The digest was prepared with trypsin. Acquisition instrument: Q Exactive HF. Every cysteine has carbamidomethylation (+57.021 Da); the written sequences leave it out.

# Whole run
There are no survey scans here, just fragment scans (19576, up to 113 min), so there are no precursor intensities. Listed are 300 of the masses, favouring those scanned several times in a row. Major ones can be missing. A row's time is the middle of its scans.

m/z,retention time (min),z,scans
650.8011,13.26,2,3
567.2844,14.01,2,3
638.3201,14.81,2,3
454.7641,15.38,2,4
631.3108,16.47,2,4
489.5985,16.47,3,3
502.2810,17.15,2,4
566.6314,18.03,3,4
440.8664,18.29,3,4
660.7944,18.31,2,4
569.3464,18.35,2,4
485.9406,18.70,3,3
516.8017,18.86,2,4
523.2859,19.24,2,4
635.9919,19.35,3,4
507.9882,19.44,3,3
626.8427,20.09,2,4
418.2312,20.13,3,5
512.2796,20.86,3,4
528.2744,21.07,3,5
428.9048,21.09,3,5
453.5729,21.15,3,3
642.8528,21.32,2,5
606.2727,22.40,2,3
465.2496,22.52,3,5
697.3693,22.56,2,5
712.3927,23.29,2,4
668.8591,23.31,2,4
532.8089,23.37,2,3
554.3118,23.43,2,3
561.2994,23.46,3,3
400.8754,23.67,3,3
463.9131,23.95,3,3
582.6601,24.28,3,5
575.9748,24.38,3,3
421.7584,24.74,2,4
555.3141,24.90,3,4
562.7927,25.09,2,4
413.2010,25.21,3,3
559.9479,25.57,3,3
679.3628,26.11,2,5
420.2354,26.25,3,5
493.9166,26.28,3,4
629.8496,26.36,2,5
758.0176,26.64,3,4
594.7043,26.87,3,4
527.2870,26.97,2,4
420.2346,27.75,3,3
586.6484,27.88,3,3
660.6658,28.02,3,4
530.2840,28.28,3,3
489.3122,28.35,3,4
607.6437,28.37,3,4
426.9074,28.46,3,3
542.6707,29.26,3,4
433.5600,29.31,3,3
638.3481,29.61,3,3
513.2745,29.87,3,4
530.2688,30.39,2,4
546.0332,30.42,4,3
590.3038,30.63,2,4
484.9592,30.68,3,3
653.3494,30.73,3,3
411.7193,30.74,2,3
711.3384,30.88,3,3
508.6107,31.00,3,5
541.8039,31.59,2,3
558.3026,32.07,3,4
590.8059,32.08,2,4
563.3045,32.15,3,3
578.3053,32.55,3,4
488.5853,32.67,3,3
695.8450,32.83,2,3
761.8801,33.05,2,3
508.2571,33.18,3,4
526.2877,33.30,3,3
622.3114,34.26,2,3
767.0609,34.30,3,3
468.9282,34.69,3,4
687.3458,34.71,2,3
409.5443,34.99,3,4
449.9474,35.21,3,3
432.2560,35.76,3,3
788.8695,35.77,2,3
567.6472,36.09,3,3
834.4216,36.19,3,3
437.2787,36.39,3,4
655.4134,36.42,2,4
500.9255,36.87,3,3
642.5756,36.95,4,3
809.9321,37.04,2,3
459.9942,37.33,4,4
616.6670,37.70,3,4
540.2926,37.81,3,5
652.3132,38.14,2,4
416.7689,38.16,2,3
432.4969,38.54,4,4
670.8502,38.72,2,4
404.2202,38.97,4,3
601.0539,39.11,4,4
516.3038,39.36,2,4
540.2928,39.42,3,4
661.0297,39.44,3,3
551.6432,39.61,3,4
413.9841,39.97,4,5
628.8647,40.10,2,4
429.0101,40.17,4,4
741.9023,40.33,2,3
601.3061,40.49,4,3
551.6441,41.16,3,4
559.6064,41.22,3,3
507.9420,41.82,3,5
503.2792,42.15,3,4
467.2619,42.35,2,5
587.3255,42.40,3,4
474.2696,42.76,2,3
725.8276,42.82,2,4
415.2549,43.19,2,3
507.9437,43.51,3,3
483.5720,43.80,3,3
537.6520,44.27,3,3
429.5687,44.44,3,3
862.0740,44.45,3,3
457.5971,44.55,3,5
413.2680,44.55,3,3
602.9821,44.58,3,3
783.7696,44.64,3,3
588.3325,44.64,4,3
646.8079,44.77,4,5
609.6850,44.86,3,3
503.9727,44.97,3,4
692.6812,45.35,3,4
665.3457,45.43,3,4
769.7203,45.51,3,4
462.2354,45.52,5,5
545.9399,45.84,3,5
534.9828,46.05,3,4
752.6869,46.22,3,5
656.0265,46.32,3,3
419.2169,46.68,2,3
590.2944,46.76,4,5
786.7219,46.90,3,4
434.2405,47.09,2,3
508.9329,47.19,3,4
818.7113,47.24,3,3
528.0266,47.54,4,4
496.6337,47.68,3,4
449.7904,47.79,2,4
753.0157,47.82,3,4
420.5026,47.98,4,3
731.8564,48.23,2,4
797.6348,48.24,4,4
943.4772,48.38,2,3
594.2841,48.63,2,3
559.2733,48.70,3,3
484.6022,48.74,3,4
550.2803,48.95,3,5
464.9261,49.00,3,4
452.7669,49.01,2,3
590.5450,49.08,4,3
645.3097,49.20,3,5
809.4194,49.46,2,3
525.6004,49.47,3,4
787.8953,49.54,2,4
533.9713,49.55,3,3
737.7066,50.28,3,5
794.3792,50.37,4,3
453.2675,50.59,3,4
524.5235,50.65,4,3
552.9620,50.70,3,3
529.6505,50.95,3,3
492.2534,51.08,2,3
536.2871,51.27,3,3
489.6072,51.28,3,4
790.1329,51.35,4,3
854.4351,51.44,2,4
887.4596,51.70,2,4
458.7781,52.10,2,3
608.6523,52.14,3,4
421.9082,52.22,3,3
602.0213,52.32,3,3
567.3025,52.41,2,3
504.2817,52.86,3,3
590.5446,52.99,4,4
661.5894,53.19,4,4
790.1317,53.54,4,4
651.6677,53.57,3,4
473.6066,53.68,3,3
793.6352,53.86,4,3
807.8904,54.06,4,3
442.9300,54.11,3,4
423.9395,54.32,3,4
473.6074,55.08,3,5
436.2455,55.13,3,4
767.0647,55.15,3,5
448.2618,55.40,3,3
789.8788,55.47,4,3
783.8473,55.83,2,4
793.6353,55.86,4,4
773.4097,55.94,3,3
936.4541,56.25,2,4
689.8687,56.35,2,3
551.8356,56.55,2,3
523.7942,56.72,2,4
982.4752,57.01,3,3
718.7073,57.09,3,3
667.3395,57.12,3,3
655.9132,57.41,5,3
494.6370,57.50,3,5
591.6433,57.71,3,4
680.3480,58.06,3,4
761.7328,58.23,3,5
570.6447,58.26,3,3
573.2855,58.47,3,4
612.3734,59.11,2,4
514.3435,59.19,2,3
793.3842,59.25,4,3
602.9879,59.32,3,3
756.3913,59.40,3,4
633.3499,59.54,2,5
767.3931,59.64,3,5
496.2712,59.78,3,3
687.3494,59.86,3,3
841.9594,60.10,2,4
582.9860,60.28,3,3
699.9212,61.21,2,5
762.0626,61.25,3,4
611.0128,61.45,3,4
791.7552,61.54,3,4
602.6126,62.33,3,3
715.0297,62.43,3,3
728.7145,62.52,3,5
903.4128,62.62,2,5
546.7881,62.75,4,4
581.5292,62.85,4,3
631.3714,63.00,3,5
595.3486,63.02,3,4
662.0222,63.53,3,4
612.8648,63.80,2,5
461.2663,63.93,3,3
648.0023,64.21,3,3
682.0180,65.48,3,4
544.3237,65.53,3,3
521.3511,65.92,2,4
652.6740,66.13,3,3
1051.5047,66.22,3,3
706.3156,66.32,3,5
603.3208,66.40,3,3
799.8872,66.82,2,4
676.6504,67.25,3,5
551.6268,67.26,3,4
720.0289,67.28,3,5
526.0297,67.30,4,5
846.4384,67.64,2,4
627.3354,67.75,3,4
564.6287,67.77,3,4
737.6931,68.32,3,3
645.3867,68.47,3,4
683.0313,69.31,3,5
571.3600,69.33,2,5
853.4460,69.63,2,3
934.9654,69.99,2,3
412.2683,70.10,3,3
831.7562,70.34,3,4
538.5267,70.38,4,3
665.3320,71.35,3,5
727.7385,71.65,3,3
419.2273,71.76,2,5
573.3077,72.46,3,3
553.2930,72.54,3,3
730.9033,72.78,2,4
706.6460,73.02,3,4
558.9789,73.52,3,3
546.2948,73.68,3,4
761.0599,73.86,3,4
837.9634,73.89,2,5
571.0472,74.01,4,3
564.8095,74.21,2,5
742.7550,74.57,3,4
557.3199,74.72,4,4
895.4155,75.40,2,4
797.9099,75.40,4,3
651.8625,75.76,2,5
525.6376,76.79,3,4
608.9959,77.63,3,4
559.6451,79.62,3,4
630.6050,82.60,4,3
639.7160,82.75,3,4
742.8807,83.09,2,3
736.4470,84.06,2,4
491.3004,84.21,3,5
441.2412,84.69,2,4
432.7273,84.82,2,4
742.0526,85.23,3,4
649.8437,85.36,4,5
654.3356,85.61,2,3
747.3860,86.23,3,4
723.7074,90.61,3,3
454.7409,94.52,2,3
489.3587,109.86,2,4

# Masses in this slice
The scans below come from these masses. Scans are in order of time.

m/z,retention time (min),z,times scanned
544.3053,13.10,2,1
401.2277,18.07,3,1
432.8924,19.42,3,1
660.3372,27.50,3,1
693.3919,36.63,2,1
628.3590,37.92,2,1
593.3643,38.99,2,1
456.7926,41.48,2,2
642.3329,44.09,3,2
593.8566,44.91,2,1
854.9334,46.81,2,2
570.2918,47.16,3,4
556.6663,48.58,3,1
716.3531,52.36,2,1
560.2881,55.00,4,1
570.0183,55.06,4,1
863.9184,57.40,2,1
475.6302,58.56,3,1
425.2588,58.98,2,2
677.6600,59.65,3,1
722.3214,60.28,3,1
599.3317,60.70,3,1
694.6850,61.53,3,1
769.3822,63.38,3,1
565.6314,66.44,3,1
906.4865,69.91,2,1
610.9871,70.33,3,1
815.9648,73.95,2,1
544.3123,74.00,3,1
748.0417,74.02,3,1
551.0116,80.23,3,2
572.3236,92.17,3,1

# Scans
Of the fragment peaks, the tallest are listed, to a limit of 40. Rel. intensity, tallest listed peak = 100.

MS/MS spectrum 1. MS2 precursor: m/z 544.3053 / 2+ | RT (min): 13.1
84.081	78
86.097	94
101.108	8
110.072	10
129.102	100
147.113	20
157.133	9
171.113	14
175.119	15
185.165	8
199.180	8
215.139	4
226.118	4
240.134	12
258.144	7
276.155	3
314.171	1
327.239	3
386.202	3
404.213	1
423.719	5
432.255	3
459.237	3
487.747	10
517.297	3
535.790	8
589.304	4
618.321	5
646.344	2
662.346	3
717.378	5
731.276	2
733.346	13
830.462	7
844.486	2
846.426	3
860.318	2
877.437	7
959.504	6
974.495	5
Ion assignments: y1 at 147.113; y2 at 276.155; y3 at 404.213; y4 at 517.297; y5 at 646.344; y6 at 717.378; y7 at 830.462; y8 at 959.504; b2 at 258.144; y1-H2O at 129.102; y3-H2O at 386.202; b2-H2O at 240.134; a1 at 101.108; precursor-NH3 2+ at 535.790; EIA internal at 314.171; immonium K-NH3 at 84.081; immonium L/I at 86.097
Candidate: KEIAEIQEK (99%)

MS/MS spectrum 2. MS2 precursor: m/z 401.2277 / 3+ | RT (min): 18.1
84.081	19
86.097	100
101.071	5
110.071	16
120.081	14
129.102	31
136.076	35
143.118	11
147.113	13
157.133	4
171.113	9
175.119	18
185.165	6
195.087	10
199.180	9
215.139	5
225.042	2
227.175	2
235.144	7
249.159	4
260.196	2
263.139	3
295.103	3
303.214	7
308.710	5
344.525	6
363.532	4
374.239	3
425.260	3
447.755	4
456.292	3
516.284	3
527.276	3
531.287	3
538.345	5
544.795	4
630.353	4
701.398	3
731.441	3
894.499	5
Ion assignments: y1 at 175.119; y2 at 303.214; y5 2+ at 308.710; y6 at 731.441; y7 at 894.499; y7 2+ at 447.755; y8 2+ at 516.284; y8 3+ at 344.525; y9 2+ at 544.795; y9 3+ at 363.532; b2 at 171.113; a2 at 143.118; GH internal at 195.087; TL internal at 215.139; immonium K-NH3 at 84.081; immonium L/I at 86.097; immonium H at 110.071; immonium Y at 136.076
Candidate: LGHYDTLVKR (99%)

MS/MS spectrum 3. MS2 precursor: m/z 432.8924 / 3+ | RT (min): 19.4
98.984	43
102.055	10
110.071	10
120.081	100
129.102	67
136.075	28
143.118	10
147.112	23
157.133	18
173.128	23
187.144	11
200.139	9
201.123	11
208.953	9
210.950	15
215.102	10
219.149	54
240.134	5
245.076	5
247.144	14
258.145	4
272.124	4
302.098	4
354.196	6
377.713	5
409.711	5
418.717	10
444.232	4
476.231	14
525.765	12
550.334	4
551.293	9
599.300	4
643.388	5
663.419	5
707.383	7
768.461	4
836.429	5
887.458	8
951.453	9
Ion assignments: y4 at 551.293; y6 at 707.383; y6 2+ at 354.196; y7 at 836.429; y7 2+ at 418.717; y8 at 951.453; y8 2+ at 476.231; y9 2+ at 525.765; y10 2+ at 599.300; b2 at 247.144; y6-CH4SO at 643.388; y7-H2O 2+ at 409.711; y8-CH4SO at 887.458; y8-CH4SO 2+ at 444.232; a2 at 219.149; VT-CO internal at 173.128; VT internal at 201.123; VD internal at 215.102; GVT-H2O internal at 240.134; DE internal at 245.076; GVT internal at 258.145; DEG internal at 302.098; immonium E at 102.055; immonium F at 120.081
Candidate: VFVDEGVTM(ox)KR (99%)

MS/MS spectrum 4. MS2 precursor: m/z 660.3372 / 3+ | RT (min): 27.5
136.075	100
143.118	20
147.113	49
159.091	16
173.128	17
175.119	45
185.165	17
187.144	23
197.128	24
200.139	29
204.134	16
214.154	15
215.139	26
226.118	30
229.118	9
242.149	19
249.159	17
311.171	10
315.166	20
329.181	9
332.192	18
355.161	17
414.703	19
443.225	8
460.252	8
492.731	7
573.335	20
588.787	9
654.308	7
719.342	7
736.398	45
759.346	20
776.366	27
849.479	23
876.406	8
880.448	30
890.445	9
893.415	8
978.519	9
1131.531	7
Ion assignments: y1 at 147.113; y2 at 204.134; y3 at 332.192; y4 at 460.252; y5 at 573.335; y6 at 736.398; y7 at 849.479; y8 at 978.519; b6 at 719.342; b7 at 776.366; y3-NH3 at 315.166; y4-NH3 at 443.225; b7-NH3 at 759.346; b9-NH3 2+ at 492.731; IQ-CO internal at 214.154; PQ internal at 226.118; IQ internal at 242.149; PQE internal at 355.161; immonium Y at 136.075
Candidate: RPSYTNGPQEIYIQQGK (99%)

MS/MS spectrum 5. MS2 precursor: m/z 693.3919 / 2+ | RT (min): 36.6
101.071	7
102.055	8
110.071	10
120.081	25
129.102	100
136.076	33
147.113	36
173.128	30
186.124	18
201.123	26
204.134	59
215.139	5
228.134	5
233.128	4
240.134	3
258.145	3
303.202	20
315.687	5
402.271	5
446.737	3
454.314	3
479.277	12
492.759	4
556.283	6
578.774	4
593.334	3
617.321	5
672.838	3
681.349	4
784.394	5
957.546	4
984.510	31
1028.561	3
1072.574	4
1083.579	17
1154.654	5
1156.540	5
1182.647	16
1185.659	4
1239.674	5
Ion assignments: y1 at 147.113; y2 at 204.134; y3 at 303.202; y4 at 402.271; y9 at 957.546; y9 2+ at 479.277; y10 at 1072.574; y11 at 1185.659; y11 2+ at 593.334; b2 at 201.123; b9 at 984.510; b9 2+ at 492.759; b10 at 1083.579; b11 at 1182.647; b12 at 1239.674; y1-H2O at 129.102; y2-H2O at 186.124; a2 at 173.128; a11 at 1154.654
Candidate: SLLDIRGNDVVGK (99%)

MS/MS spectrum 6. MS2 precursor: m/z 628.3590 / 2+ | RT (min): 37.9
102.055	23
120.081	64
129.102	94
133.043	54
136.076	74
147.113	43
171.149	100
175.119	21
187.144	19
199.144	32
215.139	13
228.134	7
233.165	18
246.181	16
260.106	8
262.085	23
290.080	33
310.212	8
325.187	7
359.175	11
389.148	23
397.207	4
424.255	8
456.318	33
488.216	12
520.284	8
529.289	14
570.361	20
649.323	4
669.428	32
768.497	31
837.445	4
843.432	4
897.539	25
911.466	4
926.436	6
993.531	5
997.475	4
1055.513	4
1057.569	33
Ion assignments: y1 at 147.113; y2 at 246.181; y4 at 456.318; y5 at 570.361; y6 at 669.428; y7 at 768.497; y8 at 897.539; y9 at 1057.569; y9 2+ at 529.289; b2 at 199.144; b3 at 359.175; b4 at 488.216; y1-H2O at 129.102; y9-H2O 2+ at 520.284; a2 at 171.149; VC internal at 260.106; CE-CO internal at 262.085; CE internal at 290.080; PLV internal at 310.212; NPL internal at 325.187; VCE internal at 389.148; VNPL internal at 424.255; immonium E at 102.055; immonium C(cam) at 133.043
Candidate: VVCEVVNPLVK (99%)

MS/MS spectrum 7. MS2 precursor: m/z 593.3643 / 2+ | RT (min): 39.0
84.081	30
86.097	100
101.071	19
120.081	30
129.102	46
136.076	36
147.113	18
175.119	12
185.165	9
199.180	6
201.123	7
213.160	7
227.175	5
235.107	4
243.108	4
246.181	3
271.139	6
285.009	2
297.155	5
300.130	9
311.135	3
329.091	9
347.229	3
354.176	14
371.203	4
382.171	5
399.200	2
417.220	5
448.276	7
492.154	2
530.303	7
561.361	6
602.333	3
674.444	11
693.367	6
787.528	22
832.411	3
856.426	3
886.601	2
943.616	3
Ion assignments: y1 at 147.113; y2 at 246.181; y3 at 347.229; y4 at 448.276; y5 at 561.361; y6 at 674.444; y7 at 787.528; y8 at 886.601; y9 at 943.616; b3 at 243.108; b4 at 300.130; b5 at 399.200; y1-H2O at 129.102; b5-NH3 at 382.171; a2 at 101.071; a5 at 371.203; VI-CO internal at 185.165; II-CO internal at 199.180; TV internal at 201.123; VI internal at 213.160; II internal at 227.175; NGV internal at 271.139; immonium K-NH3 at 84.081; immonium L/I at 86.097
Candidate: GANGVIIITTVK (99%)

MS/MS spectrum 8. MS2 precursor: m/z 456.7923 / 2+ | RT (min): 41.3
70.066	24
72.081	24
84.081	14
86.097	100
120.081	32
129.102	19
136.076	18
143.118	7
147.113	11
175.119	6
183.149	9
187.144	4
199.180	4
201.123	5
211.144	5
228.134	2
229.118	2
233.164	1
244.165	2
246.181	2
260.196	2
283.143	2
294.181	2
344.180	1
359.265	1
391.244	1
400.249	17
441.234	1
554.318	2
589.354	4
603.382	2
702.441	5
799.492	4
Ion assignments: y1 at 147.113; y2 at 246.181; y3 at 359.265; y6 at 702.441; y7 at 799.492; y7 2+ at 400.249; b2 at 211.144; b4 at 441.234; b5 at 554.318; y1-H2O at 129.102; y7-H2O 2+ at 391.244; b3-H2O at 294.181; a2 at 183.149; TEL internal at 344.180; immonium P at 70.066; immonium V at 72.081; immonium K-NH3 at 84.081; immonium L/I at 86.097
Candidate: IPTELIVK (99%)

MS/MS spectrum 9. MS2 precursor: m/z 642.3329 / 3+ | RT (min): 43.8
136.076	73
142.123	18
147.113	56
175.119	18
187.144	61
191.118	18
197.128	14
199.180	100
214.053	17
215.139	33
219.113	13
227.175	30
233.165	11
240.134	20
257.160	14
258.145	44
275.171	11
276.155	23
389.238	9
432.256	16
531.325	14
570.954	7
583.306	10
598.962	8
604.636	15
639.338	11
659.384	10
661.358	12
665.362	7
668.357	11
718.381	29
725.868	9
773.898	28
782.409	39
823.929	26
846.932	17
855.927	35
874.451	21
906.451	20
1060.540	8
Ion assignments: y1 at 147.113; y2 at 276.155; y3 at 389.238; y5 at 639.338; y11 2+ at 661.358; y12 2+ at 718.381; y13 2+ at 782.409; y14 2+ at 855.927; y14 3+ at 570.954; y15 2+ at 906.451; y15 3+ at 604.636; b2 at 215.139; y2-H2O at 258.145; y13-NH3 2+ at 773.898; y14-CH4SO 2+ at 823.929; y15-CH4SO 2+ at 874.451; b2-H2O at 197.128; a2 at 187.144; immonium Y at 136.076
Candidate: ITM(ox)QNLNDRLASYLEK (50%) / LTM(ox)QNLNDRLASYLEK (50%)
These differ only by I and L, which have the same mass.

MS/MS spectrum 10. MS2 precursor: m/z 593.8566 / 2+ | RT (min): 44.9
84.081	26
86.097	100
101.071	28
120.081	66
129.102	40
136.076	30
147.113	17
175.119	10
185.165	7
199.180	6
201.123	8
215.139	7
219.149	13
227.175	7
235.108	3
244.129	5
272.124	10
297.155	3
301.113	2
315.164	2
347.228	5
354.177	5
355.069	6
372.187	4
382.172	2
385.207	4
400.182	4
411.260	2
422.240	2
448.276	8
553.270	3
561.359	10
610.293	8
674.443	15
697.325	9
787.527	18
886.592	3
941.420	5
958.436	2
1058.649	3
Compared with scan 7, the neutral mass is about 0.98 Da heavier. Recurring here: that scan's y1, y3, y4, y5, y6, y7 and y8. Shifted by that mass: scan 7's b4 to 301.113, b5 to 400.182.
Ion assignments: y1 at 147.113; y3 at 347.228; y4 at 448.276; y5 at 561.359; y6 at 674.443; y7 at 787.527; y8 at 886.592; y10 at 1058.649; b4 at 301.113; b5 at 400.182; y1-H2O at 129.102; b5-H2O at 382.172; a2 at 101.071; a5 at 372.187; II-CO internal at 199.180; TV internal at 201.123; IT internal at 215.139; II internal at 227.175; N(deam)GV internal at 272.124; N(deam)GVI internal at 385.207; immonium K-NH3 at 84.081; immonium L/I at 86.097
Candidate: GAN(deam)GVIIITTVK (98%)

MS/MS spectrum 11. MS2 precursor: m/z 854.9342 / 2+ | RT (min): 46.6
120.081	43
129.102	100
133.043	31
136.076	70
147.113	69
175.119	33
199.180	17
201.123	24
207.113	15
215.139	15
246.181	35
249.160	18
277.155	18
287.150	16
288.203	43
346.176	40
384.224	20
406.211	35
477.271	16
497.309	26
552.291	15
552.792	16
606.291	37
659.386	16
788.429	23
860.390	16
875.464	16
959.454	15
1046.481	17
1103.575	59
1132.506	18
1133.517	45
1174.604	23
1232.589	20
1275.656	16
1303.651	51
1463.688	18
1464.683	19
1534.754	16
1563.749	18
Ion assignments: y1 at 147.113; y2 at 246.181; y3 at 406.211; y5 at 606.291; b5 at 659.386; b6 at 788.429; b7 at 875.464; b9 at 1103.575; b9 2+ at 552.291; b10 at 1174.604; b11 at 1303.651; b12 at 1463.688; y1-H2O at 129.102; b2-NH3 at 287.150; a11 at 1275.656; immonium F at 120.081; immonium C(cam) at 133.043; b9 2+ isotope at 552.792; b12 isotope at 1464.683
Candidate: FRELLESLDAECVK (99%)

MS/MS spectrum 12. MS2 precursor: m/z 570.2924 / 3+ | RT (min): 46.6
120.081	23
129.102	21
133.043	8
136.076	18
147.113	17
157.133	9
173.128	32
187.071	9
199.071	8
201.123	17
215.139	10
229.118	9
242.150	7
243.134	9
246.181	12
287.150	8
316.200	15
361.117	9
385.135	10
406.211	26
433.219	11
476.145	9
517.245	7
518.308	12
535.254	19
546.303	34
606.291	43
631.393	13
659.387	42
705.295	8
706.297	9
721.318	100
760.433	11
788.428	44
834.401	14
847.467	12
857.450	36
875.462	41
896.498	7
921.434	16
Same neutral mass as scan 11, at another charge and at about the same time. The peaks in common include that scan's b5, b6, b7, y1, y2, y3 and y5.
Ion assignments: y1 at 147.113; y2 at 246.181; y3 at 406.211; y4 at 535.254; y5 at 606.291; y6 at 721.318; y7 at 834.401; y8 at 921.434; b3 at 433.219; b4 at 546.303; b5 at 659.387; b6 at 788.428; b7 at 875.462; y1-H2O at 129.102; y4-H2O at 517.245; b2-NH3 at 287.150; b7-H2O at 857.450; a4 at 518.308; a5 at 631.393; a6 at 760.433; a7 at 847.467; SL-CO internal at 173.128; DA internal at 187.071; SL internal at 201.123; EL-CO internal at 215.139; LD internal at 229.118; EL internal at 243.134; AEC internal at 361.117; DAEC internal at 476.145; immonium F at 120.081; immonium C(cam) at 133.043
Candidate: FRELLESLDAECVK (99%)

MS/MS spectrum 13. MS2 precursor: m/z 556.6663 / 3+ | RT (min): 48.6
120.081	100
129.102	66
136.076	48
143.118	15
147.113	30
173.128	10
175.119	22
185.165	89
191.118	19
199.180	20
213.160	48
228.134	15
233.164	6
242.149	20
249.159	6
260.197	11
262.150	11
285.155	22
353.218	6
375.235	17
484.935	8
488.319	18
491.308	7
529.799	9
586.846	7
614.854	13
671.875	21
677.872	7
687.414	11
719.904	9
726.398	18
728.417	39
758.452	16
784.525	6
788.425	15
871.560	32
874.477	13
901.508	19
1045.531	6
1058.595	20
Ion assignments: y1 at 175.119; y2 at 262.150; y3 at 375.235; y4 at 488.319; y6 at 687.414; y7 at 758.452; y10 at 1058.595; y10 2+ at 529.799; y12 2+ at 614.854; y13 2+ at 671.875; y14 2+ at 728.417; b2 at 213.160; y14-NH3 2+ at 719.904; a2 at 185.165; GLG internal at 228.134; LNG internal at 285.155
Candidate: VILNGLGKDAAQIISR (99%)

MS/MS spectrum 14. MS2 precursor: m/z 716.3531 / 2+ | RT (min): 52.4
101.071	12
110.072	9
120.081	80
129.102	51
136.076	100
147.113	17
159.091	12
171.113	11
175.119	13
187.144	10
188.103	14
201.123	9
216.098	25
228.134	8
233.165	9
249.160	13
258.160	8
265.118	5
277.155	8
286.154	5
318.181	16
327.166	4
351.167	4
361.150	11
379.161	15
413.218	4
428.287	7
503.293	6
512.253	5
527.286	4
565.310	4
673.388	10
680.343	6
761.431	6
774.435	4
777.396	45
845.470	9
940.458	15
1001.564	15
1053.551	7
Ion assignments: y1 at 147.113; y4 at 512.253; y6 at 680.343; y7 at 777.396; y8 at 940.458; y9 at 1053.551; b2 at 216.098; b3 at 379.161; y1-H2O at 129.102; b3-H2O at 361.150; a2 at 188.103; a3 at 351.167; YI-CO internal at 249.160; TY internal at 265.118; YI internal at 277.155; PPAF internal at 413.218; immonium F at 120.081; immonium Y at 136.076
Candidate: NTYIYPPAFSMK (99%)

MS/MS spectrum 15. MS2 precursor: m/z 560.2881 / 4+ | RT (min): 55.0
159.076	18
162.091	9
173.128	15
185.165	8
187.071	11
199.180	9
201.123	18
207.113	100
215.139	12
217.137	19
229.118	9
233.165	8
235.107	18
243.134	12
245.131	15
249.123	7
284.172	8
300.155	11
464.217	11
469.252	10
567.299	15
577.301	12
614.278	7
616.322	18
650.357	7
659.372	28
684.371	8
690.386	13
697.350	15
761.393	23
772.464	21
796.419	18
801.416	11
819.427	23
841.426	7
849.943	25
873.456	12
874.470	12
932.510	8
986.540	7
Ion assignments: y2 at 284.172; y4 at 469.252; y5 at 616.322; y8 at 873.456; y9 at 986.540; y15 2+ at 801.416; y16 2+ at 849.943; b2 at 235.107; y16-NH3 2+ at 841.426; a2 at 207.113; PDGSEK internal at 614.278
Candidate: SFSAFPDGSEKVLTGVFGQHK (90%)

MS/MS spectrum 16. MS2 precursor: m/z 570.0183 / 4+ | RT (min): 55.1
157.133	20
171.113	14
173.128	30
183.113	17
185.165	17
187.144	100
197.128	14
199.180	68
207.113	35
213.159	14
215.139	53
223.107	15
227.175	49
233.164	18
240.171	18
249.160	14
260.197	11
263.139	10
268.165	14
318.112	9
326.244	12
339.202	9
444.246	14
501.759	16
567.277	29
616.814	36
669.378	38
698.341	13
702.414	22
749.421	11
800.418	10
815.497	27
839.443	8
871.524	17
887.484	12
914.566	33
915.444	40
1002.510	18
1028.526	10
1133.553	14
Ion assignments: y6 at 669.378; y8 at 887.484; y8 2+ at 444.246; y9 at 1002.510; y9 2+ at 501.759; y10 at 1133.553; y10 2+ at 567.277; y11 2+ at 616.814; y12 2+ at 698.341; b2 at 215.139; b2-H2O at 197.128; b3-H2O at 268.165; a2 at 187.144; MDA internal at 318.112
Candidate: TLASYADCYVMDAFGTAHRK (90%)

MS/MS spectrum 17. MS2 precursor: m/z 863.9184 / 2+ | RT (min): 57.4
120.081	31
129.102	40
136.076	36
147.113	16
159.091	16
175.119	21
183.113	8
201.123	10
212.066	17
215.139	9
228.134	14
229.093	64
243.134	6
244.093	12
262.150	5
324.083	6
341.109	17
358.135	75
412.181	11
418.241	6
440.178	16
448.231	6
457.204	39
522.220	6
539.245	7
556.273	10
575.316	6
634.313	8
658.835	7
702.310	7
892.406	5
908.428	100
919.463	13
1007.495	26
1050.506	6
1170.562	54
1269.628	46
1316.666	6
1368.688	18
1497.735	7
Ion assignments: y1 at 175.119; y3 at 448.231; y7 at 908.428; y8 at 1007.495; y9 at 1170.562; y10 at 1269.628; y11 at 1368.688; y12 at 1497.735; b2 at 229.093; b3 at 358.135; b4 at 457.204; b5 at 556.273; b2-NH3 at 212.066; b3-NH3 at 341.109; b4-NH3 at 440.178; b5-NH3 at 539.245; b6-NH3 at 702.310; NE internal at 244.093; immonium F at 120.081; immonium Y at 136.076
Candidate: NNEVVYVPFSECIR via the M+1 peak (99%)

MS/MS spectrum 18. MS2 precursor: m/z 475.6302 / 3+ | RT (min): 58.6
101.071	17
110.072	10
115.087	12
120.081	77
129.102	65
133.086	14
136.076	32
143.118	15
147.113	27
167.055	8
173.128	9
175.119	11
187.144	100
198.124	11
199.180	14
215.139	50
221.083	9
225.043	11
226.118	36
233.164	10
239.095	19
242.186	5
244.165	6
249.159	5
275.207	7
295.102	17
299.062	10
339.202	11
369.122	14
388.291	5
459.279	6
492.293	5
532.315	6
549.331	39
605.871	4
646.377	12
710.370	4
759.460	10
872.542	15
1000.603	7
Ion assignments: y1 at 147.113; y2 at 275.207; y3 at 388.291; y5 at 646.377; y6 at 759.460; y7 at 872.542; y8 at 1000.603; y9 2+ at 549.331; y10 2+ at 605.871; b2 at 215.139; y1-H2O at 129.102; y8-NH3 2+ at 492.293; a2 at 187.144; IPQ internal at 339.202; PQLIEE internal at 710.370; immonium Q at 101.071
Candidate: TLIPQLIEELKK (99%)

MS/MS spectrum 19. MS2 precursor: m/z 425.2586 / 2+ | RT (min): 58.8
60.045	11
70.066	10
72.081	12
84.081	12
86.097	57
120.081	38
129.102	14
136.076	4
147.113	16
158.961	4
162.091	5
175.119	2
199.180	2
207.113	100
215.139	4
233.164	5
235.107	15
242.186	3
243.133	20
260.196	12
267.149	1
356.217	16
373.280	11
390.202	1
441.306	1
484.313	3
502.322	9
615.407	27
Ion assignments: y1 at 147.113; y2 at 260.196; y3 at 373.280; y4 at 502.322; y5 at 615.407; b2 at 235.107; y1-H2O at 129.102; y2-H2O at 242.186; y4-H2O at 484.313; a1 at 60.045; a2 at 207.113; LE-CO internal at 215.139; LE internal at 243.133; LEL internal at 356.217; FLE internal at 390.202; immonium K-NH3 at 84.081; immonium L/I at 86.097; immonium F at 120.081
Candidate: SFLELIK (70%) / AYLEIIK (25%)
More than one sequence is compatible with the scan.

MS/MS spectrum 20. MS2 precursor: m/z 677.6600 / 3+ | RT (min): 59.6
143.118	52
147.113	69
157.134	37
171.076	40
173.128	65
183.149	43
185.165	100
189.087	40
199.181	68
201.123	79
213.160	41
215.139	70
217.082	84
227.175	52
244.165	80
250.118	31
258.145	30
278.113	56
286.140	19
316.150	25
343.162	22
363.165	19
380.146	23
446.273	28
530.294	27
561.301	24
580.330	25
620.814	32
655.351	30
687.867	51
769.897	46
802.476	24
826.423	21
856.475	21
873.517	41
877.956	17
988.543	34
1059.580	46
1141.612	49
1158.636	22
Ion assignments: y8 at 873.517; y9 at 988.543; y10 at 1059.580; y10 2+ at 530.294; y13 2+ at 687.867; y15 2+ at 826.423; b2 at 217.082; b3 at 380.146; y11-NH3 at 1141.612; a2 at 189.087; VAD internal at 286.140; SEV internal at 316.150; VADG internal at 343.162
Candidate: TDYNYSEVADGIKDTIAR (90%)

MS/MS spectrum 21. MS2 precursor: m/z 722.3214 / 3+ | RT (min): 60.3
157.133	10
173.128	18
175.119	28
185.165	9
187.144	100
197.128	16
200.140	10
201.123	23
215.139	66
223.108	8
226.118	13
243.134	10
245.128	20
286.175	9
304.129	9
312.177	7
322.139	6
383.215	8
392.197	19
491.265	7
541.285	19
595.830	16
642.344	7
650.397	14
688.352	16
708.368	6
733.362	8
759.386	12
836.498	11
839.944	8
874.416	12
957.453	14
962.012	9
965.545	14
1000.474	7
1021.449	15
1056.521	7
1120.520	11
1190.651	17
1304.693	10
Ion assignments: y1 at 175.119; y2 at 312.177; y3 at 383.215; y5 at 541.285; y6 at 688.352; y7 at 759.386; y8 at 874.416; y9 at 1021.449; y10 at 1120.520; b2 at 215.139; b3 at 286.175; y9-CH4SO at 957.453; y10-CH4SO at 1056.521; b2-H2O at 197.128; a2 at 187.144; ASY-H2O internal at 304.129; ASY internal at 322.139
Candidate: TLASYADCYVM(ox)DAFGTAHR (99%)

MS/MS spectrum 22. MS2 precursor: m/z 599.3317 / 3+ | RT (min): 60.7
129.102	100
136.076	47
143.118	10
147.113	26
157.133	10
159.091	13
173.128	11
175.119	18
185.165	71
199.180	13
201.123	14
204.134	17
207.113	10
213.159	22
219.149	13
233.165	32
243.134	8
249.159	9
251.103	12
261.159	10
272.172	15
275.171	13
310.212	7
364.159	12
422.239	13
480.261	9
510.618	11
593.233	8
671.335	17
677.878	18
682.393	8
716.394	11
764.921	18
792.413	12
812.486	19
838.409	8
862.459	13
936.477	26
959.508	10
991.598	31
Ion assignments: y1 at 147.113; y2 at 204.134; y3 at 275.171; y4 at 422.239; y6 at 682.393; y9 at 991.598; y12 2+ at 677.878; y14 2+ at 792.413; b2 at 213.159; y1-H2O at 129.102; a2 at 185.165; PVI internal at 310.212; PEH internal at 364.159
Candidate: IVNDPEHPVIFLFAGK (99%)

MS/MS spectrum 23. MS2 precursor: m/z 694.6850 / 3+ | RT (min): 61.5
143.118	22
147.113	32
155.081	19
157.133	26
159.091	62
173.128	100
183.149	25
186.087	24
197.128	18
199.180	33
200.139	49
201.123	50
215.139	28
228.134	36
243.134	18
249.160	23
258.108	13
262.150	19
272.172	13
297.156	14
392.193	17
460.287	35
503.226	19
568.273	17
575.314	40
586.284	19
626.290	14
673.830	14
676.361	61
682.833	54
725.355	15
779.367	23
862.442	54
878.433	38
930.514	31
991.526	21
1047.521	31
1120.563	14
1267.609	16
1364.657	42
Ion assignments: y2 at 262.150; y4 at 460.287; y5 at 575.314; y6 at 676.361; y7 at 862.442; y9 at 1047.521; y11 at 1267.609; y12 at 1364.657; y12 2+ at 682.833; b2 at 201.123; y12-H2O 2+ at 673.830; b7-H2O at 586.284; a2 at 173.128; PG internal at 155.081; GQ internal at 186.087; PGYGQ internal at 503.226; immonium W at 159.091
Candidate: SLSGSTALPGYGQWTDVVSR via the M+1 peak (90%)

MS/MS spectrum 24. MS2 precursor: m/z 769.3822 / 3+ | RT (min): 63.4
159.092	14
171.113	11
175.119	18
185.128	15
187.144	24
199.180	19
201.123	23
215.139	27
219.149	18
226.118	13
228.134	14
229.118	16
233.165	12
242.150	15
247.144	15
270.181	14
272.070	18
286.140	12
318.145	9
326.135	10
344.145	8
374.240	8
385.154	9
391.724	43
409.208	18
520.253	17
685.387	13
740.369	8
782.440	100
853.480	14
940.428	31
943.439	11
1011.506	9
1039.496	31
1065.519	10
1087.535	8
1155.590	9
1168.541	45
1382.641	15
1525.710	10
Ion assignments: y3 at 374.240; y6 at 685.387; y7 at 782.440; y7 2+ at 391.724; y8 at 853.480; b2 at 272.070; b3 at 385.154; b8 at 940.428; b9 at 1039.496; b9 2+ at 520.253; b10 at 1168.541; b12 at 1382.641; a9 at 1011.506; LG internal at 171.113; VE-CO internal at 201.123; LN internal at 228.134; VE internal at 229.118; LGD internal at 286.140; EVD-H2O internal at 326.135; EVD internal at 344.145; PPVD internal at 409.208
Candidate: CQ(-nh3)LGDRLNVEVDAAPPVDLNK (75%)

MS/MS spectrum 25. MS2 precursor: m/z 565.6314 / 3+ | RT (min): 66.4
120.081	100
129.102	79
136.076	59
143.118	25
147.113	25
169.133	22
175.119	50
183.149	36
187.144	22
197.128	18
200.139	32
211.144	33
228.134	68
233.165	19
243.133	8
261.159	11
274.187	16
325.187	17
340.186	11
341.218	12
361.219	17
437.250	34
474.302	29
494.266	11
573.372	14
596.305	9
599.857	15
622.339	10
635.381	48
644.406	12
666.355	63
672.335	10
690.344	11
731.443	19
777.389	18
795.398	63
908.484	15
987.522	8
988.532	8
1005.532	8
Ion assignments: y1 at 175.119; y2 at 274.187; y3 at 437.250; y5 at 666.355; y6 at 795.398; y7 at 908.484; y8 at 1005.532; b2 at 228.134; b3 at 341.218; b6 at 690.344; y6-H2O at 777.389; y8-H2O at 987.522; y8-H2O 2+ at 494.266; b6-H2O at 672.335; a2 at 200.139; PL-CO internal at 183.149; PL internal at 211.144; LF-CO internal at 233.165; LE internal at 243.133; LF internal at 261.159; PLE internal at 340.186; immonium F at 120.081; immonium Y at 136.076; y8-H2O isotope at 988.532
Candidate: INLFDSPLETQYVR (99%)

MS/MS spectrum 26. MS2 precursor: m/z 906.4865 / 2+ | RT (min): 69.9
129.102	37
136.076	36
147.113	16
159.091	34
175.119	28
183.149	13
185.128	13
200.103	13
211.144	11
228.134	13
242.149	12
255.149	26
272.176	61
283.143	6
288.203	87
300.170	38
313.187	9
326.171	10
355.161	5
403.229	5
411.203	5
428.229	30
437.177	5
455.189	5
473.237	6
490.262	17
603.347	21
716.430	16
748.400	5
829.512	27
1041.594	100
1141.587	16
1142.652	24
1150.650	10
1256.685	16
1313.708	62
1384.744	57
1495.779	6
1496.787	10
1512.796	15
Ion assignments: y1 at 175.119; y2 at 288.203; y3 at 403.229; y4 at 490.262; y5 at 603.347; y6 at 716.430; y7 at 829.512; y9 at 1041.594; y11 at 1256.685; y12 at 1313.708; y13 at 1384.744; y14 at 1512.796; b2 at 300.170; b3 at 428.229; y4-NH3 at 473.237; y14-NH3 at 1495.779; b3-NH3 at 411.203; a2 at 272.176; QA internal at 200.103; LQ internal at 242.149; LQA internal at 313.187; PDL internal at 326.171; immonium W at 159.091; y14-NH3 isotope at 1496.787
Candidate: WLQAGNTPDLIISDIR (99%)

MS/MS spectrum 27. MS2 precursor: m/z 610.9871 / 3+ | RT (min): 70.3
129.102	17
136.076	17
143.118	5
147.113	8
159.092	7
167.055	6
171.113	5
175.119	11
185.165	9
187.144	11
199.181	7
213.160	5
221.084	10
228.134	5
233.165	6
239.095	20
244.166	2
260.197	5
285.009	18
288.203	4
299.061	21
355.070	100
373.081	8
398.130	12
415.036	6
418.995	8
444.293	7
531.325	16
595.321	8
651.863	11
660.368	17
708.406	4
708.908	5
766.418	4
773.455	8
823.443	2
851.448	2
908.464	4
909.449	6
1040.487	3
Ion assignments: y1 at 175.119; y2 at 288.203; y4 at 444.293; y5 at 531.325; y6 at 660.368; y7 at 773.455; y10 2+ at 595.321; y11 2+ at 651.863; y12 2+ at 708.406; y15 2+ at 851.448; b4-H2O at 398.130; b8-H2O at 909.449; b9-H2O at 1040.487; y12 2+ isotope at 708.908
Candidate: EGNDLIREMIESGVIR (99%)

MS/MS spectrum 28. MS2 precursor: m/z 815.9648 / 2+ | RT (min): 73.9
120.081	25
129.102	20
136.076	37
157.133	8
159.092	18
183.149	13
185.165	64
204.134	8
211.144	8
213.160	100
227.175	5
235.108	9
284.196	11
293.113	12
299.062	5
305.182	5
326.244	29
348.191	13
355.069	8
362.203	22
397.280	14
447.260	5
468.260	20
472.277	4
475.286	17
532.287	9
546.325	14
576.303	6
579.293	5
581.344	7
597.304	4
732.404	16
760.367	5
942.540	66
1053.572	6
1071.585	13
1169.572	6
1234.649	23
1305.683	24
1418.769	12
Ion assignments: y2 at 204.134; y3 at 305.182; y4 at 362.203; y5 at 475.286; y6 at 546.325; y7 at 732.404; y9 at 942.540; y10 at 1071.585; y11 at 1234.649; y12 at 1305.683; y13 at 1418.769; b2 at 213.160; b3 at 326.244; b4 at 397.280; y1-H2O at 129.102; y10-H2O at 1053.572; a2 at 185.165; PI-CO internal at 183.149; PI internal at 211.144; AY internal at 235.108; VIA internal at 284.196; YE internal at 293.113; IAY internal at 348.191; VIAY internal at 447.260; PIWA internal at 468.260; PIWAI internal at 581.344; immonium Y at 136.076; immonium W at 159.092
Candidate: IVIAYEPIWAIGTGK (85%) / IVLAYEPIWAIGTGK (15%)
These differ only by I and L, which have the same mass.

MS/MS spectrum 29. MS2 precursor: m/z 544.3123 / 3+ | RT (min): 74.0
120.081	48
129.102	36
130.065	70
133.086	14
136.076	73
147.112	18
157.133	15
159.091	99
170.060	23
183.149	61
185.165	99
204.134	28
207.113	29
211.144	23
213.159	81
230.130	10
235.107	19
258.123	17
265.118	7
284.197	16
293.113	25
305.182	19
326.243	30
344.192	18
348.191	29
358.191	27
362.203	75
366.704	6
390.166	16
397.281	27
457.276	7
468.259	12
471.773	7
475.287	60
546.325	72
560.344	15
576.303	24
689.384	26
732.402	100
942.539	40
The same neutral mass as scan 28, at another charge and at about the same time. Recurring here: scan 28's b4, y2, y3, y4, y5, y6, y7 and y9.
Ion assignments: y1 at 147.112; y2 at 204.134; y3 at 305.182; y4 at 362.203; y5 at 475.287; y6 at 546.325; y7 at 732.402; y7 2+ at 366.704; y9 at 942.539; y9 2+ at 471.773; b2 at 213.159; b3 at 326.243; b4 at 397.281; b5 at 560.344; b6 at 689.384; y1-H2O at 129.102; y4-H2O at 344.192; y5-H2O at 457.276; y7-NH3 2+ at 358.191; a2 at 185.165; PI-CO internal at 183.149; AY-CO internal at 207.113; PI internal at 211.144; WA-CO internal at 230.130; AY internal at 235.107; WA internal at 258.123; YE-CO internal at 265.118; VIA internal at 284.197; YE internal at 293.113; IAY internal at 348.191; YEP internal at 390.166; PIWA internal at 468.259; immonium Y at 136.076; immonium W at 159.091
Candidate: IVIAYEPIWAIGTGK (85%) / IVLAYEPIWAIGTGK (15%)
These differ only by I and L, which have the same mass.

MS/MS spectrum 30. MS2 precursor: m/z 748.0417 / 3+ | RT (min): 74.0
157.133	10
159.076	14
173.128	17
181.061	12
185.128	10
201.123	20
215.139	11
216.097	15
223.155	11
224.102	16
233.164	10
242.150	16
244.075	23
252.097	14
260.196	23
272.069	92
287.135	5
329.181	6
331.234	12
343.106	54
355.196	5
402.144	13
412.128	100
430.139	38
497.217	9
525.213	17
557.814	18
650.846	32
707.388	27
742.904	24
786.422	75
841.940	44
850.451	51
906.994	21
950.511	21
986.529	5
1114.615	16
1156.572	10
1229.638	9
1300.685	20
Ion assignments: y2 at 260.196; y3 at 331.234; y10 at 1114.615; y10 2+ at 557.814; y11 at 1229.638; y12 at 1300.685; y12 2+ at 650.846; y13 2+ at 707.388; y14 2+ at 742.904; y15 2+ at 786.422; y16 2+ at 850.451; y17 2+ at 906.994; y18 2+ at 950.511; b2 at 272.069; b3 at 343.106; b4 at 430.139; y16-NH3 2+ at 841.940; b4-H2O at 412.128; b5-H2O at 525.213; a2 at 244.075; a4 at 402.144; AI-CO internal at 157.133; AS internal at 159.076; SL-CO internal at 173.128; AI internal at 185.128; SL internal at 201.123; QS internal at 216.097; LQ internal at 242.150; QSA internal at 287.135; SLQ internal at 329.181
Candidate: (pyro)-QCASLQSAIADAEQRGELALK (99%)

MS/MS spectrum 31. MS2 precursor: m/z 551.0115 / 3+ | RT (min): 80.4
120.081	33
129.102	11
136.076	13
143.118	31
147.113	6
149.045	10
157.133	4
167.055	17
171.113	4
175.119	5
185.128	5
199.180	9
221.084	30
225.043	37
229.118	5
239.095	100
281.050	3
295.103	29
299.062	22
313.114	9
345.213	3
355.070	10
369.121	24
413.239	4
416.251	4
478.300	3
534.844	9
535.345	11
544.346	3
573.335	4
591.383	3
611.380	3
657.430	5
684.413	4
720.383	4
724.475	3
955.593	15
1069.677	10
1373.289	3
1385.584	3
Ion assignments: y1 at 147.113; y3 at 345.213; y4 at 416.251; y5 at 544.346; y6 at 657.430; y10 at 955.593; y10 2+ at 478.300; y11 2+ at 534.844; y12 2+ at 591.383; y14 2+ at 684.413; b2 at 171.113; y1-H2O at 129.102; a2 at 143.118; y11 2+ isotope at 535.345
Candidate: GIIDAILGGAILKAPTK (75%)

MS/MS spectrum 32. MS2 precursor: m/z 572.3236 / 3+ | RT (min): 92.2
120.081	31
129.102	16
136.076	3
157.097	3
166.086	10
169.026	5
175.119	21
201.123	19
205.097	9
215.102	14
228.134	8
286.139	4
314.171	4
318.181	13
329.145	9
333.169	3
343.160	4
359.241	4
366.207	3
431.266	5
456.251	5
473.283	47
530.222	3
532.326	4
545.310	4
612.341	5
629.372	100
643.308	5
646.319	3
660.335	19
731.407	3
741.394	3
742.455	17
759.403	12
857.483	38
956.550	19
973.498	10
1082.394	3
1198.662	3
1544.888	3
Ion assignments: y1 at 175.119; y3 at 359.241; y4 at 473.283; y6 at 629.372; y7 at 742.455; y8 at 857.483; y9 at 956.550; b2 at 205.097; b3 at 318.181; b4 at 431.266; b5 at 545.310; b6 at 660.335; b7 at 759.403; b9 at 973.498; y6-NH3 at 612.341; b6-NH3 at 643.308; b7-H2O at 741.394; a7 at 731.407; GV-CO internal at 129.102; GV internal at 157.097; DV internal at 215.102; LN internal at 228.134; DIG internal at 286.139; DVV internal at 314.171; NDV internal at 329.145; LND internal at 343.160; immonium F at 120.081
Candidate: FGLLNDVVDIGVNLAR (99%)

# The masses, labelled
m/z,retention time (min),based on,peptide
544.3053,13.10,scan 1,KEIAEIQEK
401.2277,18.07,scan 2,LGHYDTLVKR
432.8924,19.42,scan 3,VFVDEGVTM(ox)KR
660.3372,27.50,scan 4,RPSYTNGPQEIYIQQGK
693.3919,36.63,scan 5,SLLDIRGNDVVGK
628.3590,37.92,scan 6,VVCEVVNPLVK
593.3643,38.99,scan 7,GANGVIIITTVK
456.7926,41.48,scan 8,IPTELIVK
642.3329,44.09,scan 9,ITM(ox)QNLNDRLASYLEK (I or L uncertain)
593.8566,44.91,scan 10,GAN(deam)GVIIITTVK
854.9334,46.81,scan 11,FRELLESLDAECVK
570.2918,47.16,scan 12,FRELLESLDAECVK
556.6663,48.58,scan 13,VILNGLGKDAAQIISR
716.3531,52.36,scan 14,NTYIYPPAFSMK
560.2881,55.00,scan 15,SFSAFPDGSEKVLTGVFGQHK
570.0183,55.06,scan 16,TLASYADCYVMDAFGTAHRK
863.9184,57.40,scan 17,NNEVVYVPFSECIR via the M+1 peak
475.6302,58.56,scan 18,TLIPQLIEELKK
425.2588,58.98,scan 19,SFLELIK (uncertain)
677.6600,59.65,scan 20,TDYNYSEVADGIKDTIAR
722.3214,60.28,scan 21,TLASYADCYVM(ox)DAFGTAHR
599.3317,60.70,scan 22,IVNDPEHPVIFLFAGK
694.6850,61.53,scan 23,SLSGSTALPGYGQWTDVVSR via the M+1 peak
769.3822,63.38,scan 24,CQ(-nh3)LGDRLNVEVDAAPPVDLNK (uncertain)
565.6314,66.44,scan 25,INLFDSPLETQYVR
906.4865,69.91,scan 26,WLQAGNTPDLIISDIR
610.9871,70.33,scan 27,EGNDLIREMIESGVIR
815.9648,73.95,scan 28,IVIAYEPIWAIGTGK
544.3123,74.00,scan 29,IVIAYEPIWAIGTGK
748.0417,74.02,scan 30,(pyro)-QCASLQSAIADAEQRGELALK
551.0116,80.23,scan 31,GIIDAILGGAILKAPTK (uncertain)
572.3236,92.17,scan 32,FGLLNDVVDIGVNLAR